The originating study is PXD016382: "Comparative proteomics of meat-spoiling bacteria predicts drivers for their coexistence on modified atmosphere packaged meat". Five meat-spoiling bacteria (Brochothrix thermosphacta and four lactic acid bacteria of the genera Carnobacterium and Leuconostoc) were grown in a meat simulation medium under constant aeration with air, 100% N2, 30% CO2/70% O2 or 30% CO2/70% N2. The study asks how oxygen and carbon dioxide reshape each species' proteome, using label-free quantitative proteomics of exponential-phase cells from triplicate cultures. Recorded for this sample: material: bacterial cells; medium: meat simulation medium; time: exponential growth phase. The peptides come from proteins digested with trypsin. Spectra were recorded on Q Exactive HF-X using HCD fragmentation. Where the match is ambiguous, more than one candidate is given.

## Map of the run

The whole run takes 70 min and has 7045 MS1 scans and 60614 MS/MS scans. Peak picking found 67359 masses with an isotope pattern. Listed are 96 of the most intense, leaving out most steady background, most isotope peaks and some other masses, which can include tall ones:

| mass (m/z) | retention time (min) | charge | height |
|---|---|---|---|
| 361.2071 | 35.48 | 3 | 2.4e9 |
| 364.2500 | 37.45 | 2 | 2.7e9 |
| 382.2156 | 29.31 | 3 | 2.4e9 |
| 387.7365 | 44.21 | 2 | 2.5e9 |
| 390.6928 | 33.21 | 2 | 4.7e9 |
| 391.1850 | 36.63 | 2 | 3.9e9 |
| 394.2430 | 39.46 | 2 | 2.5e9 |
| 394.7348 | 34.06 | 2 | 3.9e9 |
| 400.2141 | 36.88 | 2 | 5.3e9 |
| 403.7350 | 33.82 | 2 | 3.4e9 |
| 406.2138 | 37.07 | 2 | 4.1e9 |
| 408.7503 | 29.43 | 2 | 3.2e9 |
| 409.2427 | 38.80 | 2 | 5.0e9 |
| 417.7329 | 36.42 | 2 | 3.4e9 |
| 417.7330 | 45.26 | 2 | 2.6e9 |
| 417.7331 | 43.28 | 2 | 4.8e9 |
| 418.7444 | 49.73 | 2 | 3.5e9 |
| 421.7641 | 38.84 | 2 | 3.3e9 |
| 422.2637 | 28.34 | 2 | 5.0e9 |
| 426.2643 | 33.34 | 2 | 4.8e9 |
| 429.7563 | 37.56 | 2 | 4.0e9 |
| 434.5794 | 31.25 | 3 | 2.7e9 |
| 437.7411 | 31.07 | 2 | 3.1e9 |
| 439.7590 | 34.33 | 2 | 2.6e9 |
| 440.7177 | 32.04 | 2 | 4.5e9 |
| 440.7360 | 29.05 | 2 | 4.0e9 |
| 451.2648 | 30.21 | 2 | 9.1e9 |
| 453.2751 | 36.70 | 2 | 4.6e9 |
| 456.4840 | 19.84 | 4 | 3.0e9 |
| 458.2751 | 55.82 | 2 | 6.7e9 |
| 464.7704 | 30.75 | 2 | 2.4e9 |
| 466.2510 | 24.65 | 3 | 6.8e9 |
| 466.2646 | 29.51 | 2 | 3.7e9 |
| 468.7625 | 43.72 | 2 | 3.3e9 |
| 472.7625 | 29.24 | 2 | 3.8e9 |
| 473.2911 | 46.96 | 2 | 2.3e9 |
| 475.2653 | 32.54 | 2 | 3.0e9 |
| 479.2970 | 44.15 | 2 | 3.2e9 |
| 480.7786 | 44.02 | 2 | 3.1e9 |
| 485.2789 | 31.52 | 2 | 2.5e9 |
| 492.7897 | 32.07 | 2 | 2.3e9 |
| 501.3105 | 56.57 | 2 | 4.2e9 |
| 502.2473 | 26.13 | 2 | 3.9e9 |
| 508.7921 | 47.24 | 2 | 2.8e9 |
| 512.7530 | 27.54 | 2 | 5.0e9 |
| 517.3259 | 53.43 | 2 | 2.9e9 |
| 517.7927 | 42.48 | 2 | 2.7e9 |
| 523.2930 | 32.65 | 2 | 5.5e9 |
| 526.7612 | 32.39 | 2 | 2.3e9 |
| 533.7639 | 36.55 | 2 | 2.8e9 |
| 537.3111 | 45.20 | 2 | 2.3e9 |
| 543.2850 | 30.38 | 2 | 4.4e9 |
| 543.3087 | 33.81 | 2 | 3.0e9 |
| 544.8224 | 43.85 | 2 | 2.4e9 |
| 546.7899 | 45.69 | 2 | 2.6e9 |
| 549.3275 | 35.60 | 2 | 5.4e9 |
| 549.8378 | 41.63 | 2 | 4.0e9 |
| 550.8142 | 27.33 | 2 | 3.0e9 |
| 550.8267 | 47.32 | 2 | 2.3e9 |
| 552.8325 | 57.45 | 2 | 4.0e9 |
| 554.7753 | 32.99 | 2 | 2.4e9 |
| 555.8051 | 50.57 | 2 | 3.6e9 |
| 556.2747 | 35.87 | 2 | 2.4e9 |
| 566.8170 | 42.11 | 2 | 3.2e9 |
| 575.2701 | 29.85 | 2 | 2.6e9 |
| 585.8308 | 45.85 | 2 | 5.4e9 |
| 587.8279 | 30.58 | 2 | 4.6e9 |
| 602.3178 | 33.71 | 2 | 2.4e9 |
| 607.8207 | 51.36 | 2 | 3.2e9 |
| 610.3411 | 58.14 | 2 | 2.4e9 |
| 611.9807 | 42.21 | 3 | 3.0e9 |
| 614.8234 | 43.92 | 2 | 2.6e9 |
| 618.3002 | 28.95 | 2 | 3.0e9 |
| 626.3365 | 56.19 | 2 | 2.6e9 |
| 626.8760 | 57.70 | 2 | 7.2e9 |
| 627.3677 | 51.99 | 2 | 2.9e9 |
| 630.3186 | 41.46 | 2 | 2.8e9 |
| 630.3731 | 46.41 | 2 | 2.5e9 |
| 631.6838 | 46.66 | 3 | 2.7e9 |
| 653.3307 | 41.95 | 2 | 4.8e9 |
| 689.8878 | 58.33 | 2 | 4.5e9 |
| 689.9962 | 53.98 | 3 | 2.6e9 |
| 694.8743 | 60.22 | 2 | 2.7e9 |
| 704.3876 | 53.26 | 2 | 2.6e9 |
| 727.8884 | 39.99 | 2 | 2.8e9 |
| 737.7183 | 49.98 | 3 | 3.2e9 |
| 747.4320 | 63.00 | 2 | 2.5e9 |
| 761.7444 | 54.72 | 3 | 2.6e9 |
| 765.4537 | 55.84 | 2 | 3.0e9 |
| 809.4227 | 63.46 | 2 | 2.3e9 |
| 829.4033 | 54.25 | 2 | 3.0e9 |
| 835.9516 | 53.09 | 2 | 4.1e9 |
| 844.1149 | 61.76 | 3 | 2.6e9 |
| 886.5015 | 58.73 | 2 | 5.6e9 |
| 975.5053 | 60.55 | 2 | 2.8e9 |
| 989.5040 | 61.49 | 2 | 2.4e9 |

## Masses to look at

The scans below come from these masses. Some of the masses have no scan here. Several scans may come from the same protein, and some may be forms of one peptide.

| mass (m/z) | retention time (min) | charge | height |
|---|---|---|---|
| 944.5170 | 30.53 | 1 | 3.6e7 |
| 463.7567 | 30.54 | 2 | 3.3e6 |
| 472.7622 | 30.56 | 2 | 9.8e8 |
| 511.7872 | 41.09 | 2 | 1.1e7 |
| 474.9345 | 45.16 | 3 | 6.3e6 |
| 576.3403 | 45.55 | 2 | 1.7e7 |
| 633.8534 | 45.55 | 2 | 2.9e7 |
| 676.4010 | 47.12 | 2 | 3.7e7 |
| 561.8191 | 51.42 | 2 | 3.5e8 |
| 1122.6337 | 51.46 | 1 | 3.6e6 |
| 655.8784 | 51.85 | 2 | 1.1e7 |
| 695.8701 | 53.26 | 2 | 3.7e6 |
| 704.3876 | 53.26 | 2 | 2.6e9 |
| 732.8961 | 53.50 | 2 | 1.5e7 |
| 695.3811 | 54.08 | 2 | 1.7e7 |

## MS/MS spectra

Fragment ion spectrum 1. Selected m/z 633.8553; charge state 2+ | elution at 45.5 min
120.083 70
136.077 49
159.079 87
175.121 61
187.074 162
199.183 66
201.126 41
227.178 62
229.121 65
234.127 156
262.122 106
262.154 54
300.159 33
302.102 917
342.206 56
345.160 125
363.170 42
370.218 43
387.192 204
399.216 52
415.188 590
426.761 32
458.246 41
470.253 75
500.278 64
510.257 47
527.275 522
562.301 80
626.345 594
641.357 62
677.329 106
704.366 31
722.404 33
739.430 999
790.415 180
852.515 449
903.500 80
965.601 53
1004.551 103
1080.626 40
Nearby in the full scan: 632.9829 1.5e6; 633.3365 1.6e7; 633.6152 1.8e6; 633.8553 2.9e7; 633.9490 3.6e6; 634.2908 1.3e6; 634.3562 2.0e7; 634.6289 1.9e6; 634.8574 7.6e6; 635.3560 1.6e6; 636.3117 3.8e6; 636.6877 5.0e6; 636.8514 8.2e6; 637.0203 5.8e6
Likeliest peptide: DADLIIVGAHSR
Match probability: 99%
Annotated peaks: 159.079 a2, 175.121 y1, 187.074 b2, 199.183 internal LI-CO, 201.126 internal DL-CO, 227.178 internal LI, 229.121 internal DL, 262.154 y2, 300.159 internal ADL, 302.102 b3, 342.206 internal DLI, 370.218 y7++, 387.192 a4, 399.216 y3, 415.188 b4, 426.761 y8++, 470.253 y4, 510.257 b5-H2O, 527.275 y5, 626.345 y6, 641.357 b6, 739.430 y7, 852.515 y8, 965.601 y9, 1080.626 y10

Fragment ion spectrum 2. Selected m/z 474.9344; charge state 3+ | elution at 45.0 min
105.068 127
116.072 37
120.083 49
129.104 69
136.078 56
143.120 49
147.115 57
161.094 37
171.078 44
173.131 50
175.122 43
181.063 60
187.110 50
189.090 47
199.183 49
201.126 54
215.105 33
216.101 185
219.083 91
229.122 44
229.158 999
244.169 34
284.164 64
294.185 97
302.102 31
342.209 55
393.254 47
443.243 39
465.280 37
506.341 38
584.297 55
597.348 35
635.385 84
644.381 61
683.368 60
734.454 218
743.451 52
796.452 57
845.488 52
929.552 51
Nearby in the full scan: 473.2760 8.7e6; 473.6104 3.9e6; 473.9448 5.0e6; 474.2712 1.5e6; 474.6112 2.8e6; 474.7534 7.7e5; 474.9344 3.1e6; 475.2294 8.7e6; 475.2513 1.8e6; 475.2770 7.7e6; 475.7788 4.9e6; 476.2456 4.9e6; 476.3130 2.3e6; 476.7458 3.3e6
Likeliest peptide: VDADLIIVGAH(+57.02)SR
Match probability: 35%
Annotated peaks: 175.122 y1, 187.110 a2, 215.105 b2, 584.297 y5, 683.368 y6, 796.452 y7

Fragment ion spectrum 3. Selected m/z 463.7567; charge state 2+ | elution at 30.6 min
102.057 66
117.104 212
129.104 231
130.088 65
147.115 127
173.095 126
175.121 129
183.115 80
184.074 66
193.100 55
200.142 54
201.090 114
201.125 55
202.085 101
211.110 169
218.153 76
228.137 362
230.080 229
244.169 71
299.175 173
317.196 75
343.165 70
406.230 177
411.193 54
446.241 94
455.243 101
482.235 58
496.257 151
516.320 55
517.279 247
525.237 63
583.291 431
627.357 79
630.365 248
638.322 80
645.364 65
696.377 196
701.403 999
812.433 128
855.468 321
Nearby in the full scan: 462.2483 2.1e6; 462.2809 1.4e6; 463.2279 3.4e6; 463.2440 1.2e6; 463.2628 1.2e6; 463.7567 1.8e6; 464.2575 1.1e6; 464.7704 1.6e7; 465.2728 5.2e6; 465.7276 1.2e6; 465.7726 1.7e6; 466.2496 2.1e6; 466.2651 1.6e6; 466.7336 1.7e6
Likeliest peptide: AEVE(-18.01)ANLAK
Match probability: 55%
Runners-up: AE(-18.01)VEANLAK (20%)
Localization is not certain.
Annotated peaks for the leading candidate: 102.057 imm(E), 129.104 y1-H2O, 130.088 y1-NH3, 147.115 y1, 173.095 a2, 200.142 y2-H2O, 201.090 b2, 201.125 y2-NH3, 218.153 y2, 411.193 b4, 455.243 prec-NH3++, 482.235 b5, 516.320 y5, 627.357 y6, 855.468 y8

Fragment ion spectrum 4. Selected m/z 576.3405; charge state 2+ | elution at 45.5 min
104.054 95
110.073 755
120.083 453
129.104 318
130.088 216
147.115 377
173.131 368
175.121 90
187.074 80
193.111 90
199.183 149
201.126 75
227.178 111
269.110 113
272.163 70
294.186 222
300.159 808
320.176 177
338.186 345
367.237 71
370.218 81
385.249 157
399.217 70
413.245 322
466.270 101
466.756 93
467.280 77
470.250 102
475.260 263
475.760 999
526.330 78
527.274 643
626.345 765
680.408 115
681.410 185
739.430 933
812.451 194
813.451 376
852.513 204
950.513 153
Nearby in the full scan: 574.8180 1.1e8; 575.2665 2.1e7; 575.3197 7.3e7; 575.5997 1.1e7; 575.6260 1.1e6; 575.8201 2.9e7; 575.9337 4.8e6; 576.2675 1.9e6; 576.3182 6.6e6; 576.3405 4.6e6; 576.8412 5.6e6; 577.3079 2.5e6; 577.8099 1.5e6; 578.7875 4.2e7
Compared with scan 1, the neutral mass is about 115.03 Da lighter. The two peak together, so the shorter may have broken off the longer in the ion source. Shared peaks include scan 1's y1, y3, y4, y5, y6, y7, y7++ and y8. Moved by the same mass: scan 1's b3 to 187.074 (b2 here), b4 to 300.159 (b3 here), b6 to 526.330 (b5 here).
Likeliest peptide: ADLIIVGAHSR
Match probability: 99%
Annotated peaks: 110.073 imm(H), 175.121 y1, 187.074 b2, 199.183 internal LI-CO, 227.178 internal LI, 272.163 a3, 300.159 b3, 370.218 y7++, 385.249 a4, 399.217 y3, 413.245 b4, 470.250 y4, 526.330 b5, 527.274 y5, 626.345 y6, 739.430 y7, 852.513 y8

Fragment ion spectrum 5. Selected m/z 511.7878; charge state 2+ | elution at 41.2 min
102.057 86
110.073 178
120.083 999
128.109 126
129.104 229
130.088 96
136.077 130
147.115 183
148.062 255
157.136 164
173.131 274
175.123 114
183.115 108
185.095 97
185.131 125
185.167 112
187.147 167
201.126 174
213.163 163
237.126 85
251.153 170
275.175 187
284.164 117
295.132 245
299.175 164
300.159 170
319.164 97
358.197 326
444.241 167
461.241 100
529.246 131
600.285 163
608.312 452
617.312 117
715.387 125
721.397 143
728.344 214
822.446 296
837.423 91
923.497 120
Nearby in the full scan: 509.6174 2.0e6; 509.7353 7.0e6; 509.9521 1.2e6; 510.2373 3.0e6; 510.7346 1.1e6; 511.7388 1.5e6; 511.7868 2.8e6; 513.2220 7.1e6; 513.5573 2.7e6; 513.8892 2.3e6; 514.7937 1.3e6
Likeliest peptide: VTTIFADGAK
Match probability: 99%
Annotated peaks: 120.083 imm(F), 129.104 y1-H2O, 130.088 y1-NH3, 147.115 y1, 173.131 a2, 183.115 b2-H2O, 201.126 b2, 275.175 y3, 284.164 b3-H2O, 461.241 y5, 608.312 y6, 721.397 y7, 822.446 y8, 923.497 y9

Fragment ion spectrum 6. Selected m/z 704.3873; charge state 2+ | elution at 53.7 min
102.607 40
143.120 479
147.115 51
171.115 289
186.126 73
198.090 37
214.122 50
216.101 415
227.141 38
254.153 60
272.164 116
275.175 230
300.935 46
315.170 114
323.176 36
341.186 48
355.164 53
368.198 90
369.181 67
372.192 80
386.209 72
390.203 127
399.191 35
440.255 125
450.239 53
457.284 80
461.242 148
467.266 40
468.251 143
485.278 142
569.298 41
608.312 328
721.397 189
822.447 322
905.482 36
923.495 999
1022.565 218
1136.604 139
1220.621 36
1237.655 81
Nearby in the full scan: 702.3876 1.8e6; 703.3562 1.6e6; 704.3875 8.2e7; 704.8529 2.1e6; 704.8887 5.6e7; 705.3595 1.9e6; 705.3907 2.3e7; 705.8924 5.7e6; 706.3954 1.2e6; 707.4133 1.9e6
Against scan 5, the neutral mass is about 385.20 Da heavier. Shared peaks include scan 5's y1, y3, y5, y6, y7, y8 and y9.
Likeliest peptide: GITNVTTIFADGAK
Match probability: 99%
Annotated peaks: 143.120 a2, 147.115 y1, 171.115 b2, 186.126 internal NV-CO, 198.090 internal TN-H2O, 214.122 internal NV, 216.101 internal TN, 254.153 b3-H2O, 272.164 b3, 275.175 y3, 315.170 internal TNV, 368.198 b4-H2O, 369.181 b4-NH3, 372.192 y4-H2O, 386.209 b4, 390.203 y4, 457.284 a5, 461.242 y5, 467.266 b5-H2O, 468.251 b5-NH3, 485.278 b5, 569.298 b6-NH3, 608.312 y6, 721.397 y7, 822.447 y8, 905.482 y9-H2O, 923.495 y9, 1022.565 y10, 1136.604 y11, 1220.621 y12-NH3, 1237.655 y12

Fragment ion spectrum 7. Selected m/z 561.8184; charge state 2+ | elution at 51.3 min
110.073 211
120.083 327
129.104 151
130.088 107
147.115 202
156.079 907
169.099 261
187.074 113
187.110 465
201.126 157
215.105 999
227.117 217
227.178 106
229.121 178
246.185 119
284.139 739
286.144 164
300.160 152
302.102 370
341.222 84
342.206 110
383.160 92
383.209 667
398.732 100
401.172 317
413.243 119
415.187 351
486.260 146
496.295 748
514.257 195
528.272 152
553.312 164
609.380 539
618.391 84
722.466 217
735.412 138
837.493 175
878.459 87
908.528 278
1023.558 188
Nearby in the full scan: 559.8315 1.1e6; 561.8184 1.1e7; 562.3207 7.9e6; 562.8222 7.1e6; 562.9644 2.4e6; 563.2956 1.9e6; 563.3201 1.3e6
Likeliest peptide: VDADLIIVGAH
Match probability: 99%
Annotated peaks: 110.073 imm(H), 156.079 y1, 187.074 internal DA, 187.110 a2, 201.126 internal DL-CO, 215.105 b2, 227.117 y2, 227.178 internal LI, 229.121 internal DL, 284.139 y3, 286.144 b3, 300.160 internal ADL, 302.102 internal DAD, 341.222 internal IVGA, 342.206 internal DLI, 383.160 b4-H2O, 383.209 y4, 401.172 b4, 413.243 internal ADLI, 415.187 internal DADL, 486.260 a5, 496.295 y5, 514.257 b5, 609.380 y6, 722.466 y7, 837.493 y8, 908.528 y9, 1023.558 y10

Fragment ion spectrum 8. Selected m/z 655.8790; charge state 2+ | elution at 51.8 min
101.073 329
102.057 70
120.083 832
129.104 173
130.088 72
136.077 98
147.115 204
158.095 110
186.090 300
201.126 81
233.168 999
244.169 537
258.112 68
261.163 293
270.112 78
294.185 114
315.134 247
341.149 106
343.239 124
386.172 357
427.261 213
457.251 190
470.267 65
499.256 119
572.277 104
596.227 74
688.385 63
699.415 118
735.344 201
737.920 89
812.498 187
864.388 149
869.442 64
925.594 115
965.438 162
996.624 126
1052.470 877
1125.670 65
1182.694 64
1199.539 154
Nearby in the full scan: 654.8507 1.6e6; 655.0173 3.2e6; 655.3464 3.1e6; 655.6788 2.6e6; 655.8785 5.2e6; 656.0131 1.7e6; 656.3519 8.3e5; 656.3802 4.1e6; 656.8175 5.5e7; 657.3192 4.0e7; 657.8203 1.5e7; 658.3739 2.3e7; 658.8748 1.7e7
Likeliest peptide: (+57.02)-AGEALLQEVVPK
Match probability: 85%
Annotated peaks: 101.073 a1, 102.057 imm(E), 129.104 y1-H2O, 130.088 y1-NH3, 147.115 y1, 158.095 a2, 186.090 b2, 244.169 y2, 258.112 internal GEA, 315.134 b3, 343.239 y3, 386.172 b4, 427.261 internal EALL, 470.267 internal LQEV, 499.256 b5, 699.415 y6, 812.498 y7, 869.442 b8, 996.624 y9, 1125.670 y10, 1182.694 y11

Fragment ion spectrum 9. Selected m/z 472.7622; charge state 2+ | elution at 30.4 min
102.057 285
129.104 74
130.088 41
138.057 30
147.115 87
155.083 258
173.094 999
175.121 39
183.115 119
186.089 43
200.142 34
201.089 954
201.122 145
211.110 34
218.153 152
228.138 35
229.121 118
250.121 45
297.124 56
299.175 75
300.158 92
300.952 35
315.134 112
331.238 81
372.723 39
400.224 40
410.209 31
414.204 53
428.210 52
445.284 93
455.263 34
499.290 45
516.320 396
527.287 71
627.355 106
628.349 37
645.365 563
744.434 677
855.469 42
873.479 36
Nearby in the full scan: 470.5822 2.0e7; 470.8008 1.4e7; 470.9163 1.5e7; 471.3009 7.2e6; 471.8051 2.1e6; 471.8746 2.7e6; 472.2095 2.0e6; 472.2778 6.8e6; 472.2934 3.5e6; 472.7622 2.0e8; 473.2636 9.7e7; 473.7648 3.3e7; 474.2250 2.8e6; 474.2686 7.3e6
Likeliest peptide: AEVEANLAK
Match probability: 99%
Annotated peaks: 102.057 imm(E), 129.104 y1-H2O, 130.088 y1-NH3, 147.115 y1, 173.094 a2, 186.089 internal AN, 200.142 y2-H2O, 201.089 b2, 211.110 internal EV-H2O, 218.153 y2, 228.138 internal NL, 229.121 internal EV, 297.124 internal EAN-H2O, 299.175 internal ANL, 300.158 b3, 315.134 internal EAN, 331.238 y3, 372.723 y7++, 414.204 internal VEAN, 445.284 y4, 499.290 y5-NH3, 516.320 y5, 627.355 y6-H2O, 645.365 y6, 744.434 y7, 855.469 y8-H2O, 873.479 y8

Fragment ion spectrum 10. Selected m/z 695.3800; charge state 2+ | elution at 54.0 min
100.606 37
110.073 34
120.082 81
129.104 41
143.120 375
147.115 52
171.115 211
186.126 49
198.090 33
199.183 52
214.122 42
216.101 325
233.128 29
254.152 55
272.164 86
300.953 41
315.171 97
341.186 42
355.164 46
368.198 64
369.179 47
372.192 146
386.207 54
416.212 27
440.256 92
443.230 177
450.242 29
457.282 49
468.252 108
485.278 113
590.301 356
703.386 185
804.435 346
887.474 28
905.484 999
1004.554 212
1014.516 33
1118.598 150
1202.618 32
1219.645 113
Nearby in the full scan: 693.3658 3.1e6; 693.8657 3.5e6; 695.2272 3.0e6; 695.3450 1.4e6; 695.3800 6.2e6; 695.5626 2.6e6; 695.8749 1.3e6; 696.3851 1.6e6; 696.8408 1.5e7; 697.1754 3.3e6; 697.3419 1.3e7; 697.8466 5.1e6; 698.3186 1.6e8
Compared with scan 6, the neutral mass is about 18.01 Da lighter. Shared peaks include scan 6's b2, b3, b4, b5 and y1. Shifted by that mass: that scan's y4 to 372.192, y5 to 443.230, y6 to 590.301, y7 to 703.386, y8 to 804.435.
Likeliest peptide: GITNVTTIFAD(-18.01)GAK
Match probability: 85%
Annotated peaks: 120.082 imm(F), 129.104 y1-H2O, 143.120 a2, 147.115 y1, 171.115 b2, 186.126 internal NV-CO, 198.090 internal TN-H2O, 214.122 internal NV, 216.101 internal TN, 254.152 b3-H2O, 272.164 b3, 315.171 internal TNV, 355.164 y4-NH3, 368.198 b4-H2O, 369.179 b4-NH3, 372.192 y4, 386.207 b4, 443.230 y5, 457.282 a5, 468.252 b5-NH3, 485.278 b5, 590.301 y6, 703.386 y7, 804.435 y8, 887.474 y9-H2O, 905.484 y9, 1004.554 y10, 1118.598 y11, 1202.618 y12-NH3, 1219.645 y12

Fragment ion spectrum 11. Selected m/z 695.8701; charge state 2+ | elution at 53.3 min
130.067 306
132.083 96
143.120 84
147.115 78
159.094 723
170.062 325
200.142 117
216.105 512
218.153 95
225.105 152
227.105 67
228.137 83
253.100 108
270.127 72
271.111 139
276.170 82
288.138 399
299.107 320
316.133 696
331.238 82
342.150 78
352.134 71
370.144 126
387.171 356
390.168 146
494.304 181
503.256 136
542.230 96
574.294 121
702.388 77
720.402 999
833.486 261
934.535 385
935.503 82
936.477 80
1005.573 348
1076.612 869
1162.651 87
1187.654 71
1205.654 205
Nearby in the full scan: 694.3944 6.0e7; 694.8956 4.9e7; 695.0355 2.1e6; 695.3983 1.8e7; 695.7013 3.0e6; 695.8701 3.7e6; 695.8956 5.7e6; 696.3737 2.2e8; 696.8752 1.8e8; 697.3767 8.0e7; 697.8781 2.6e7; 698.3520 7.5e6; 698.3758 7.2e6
Likeliest peptide: unidentified

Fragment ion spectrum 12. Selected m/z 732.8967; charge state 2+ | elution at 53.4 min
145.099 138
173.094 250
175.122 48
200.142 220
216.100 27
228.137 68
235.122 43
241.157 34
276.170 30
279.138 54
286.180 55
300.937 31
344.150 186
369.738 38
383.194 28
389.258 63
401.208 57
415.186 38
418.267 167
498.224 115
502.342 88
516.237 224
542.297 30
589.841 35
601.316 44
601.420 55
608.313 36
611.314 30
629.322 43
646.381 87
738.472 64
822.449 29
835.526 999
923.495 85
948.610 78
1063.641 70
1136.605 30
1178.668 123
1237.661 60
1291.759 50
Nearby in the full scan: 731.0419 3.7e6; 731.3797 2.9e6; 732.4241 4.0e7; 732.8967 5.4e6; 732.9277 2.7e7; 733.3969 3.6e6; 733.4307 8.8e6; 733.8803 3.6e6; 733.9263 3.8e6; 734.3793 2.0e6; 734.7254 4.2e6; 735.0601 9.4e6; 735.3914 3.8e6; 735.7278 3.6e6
Likeliest peptide: (+57.02)-GITNVTTIFADGAK
Match probability: 40%
Annotated peaks: 200.142 a2, 228.137 b2, 542.297 b5, 608.313 y6, 822.449 y8, 923.495 y9, 1136.605 y11, 1237.661 y12

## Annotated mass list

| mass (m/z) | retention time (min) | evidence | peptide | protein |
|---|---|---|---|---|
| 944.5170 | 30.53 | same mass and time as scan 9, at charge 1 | AEVEANLAK | Universal stress protein (A0A9Q3XTN2) |
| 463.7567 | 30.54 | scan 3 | AEVE(-18.01)ANLAK (uncertain) | Universal stress protein (A0A9Q3XTN2), if the peptide is right |
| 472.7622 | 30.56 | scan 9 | AEVEANLAK | Universal stress protein (A0A9Q3XTN2) |
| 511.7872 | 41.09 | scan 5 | VTTIFADGAK | Universal stress protein (A0A9Q3XTN2) |
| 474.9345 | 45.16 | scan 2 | VDADLIIVGAH(+57.02)SR (only a guess) | Universal stress protein (A0A9Q3XTN2), if the peptide is right |
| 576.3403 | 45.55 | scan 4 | ADLIIVGAHSR | Universal stress protein (A0A9Q3XTN2) |
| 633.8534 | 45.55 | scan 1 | DADLIIVGAHSR | Universal stress protein (A0A9Q3XTN2) |
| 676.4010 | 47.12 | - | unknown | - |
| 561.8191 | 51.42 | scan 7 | VDADLIIVGAH | Universal stress protein (A0A9Q3XTN2) |
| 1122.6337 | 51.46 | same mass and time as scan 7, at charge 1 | VDADLIIVGAH | Universal stress protein (A0A9Q3XTN2) |
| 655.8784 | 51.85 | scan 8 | (+57.02)-AGEALLQEVVPK | Universal stress protein (A0A9Q3XTN2) |
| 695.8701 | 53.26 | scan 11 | unknown | - |
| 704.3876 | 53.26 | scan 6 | GITNVTTIFADGAK | Universal stress protein (A0A9Q3XTN2) |
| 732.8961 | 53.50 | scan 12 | (+57.02)-GITNVTTIFADGAK (only a guess) | Universal stress protein (A0A9Q3XTN2), if the peptide is right |
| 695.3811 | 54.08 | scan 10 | GITNVTTIFAD(-18.01)GAK | Universal stress protein (A0A9Q3XTN2) |

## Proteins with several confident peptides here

- Scans 1, 4, 5, 6, 7, 8, 9 and 10: 7 peptides of Universal stress protein (C122C_0770, A0A9Q3XTN2). These scans cover residues 71-79 and 88-126 of its 155 residues. Scans 2, 3 and 12 may belong here too.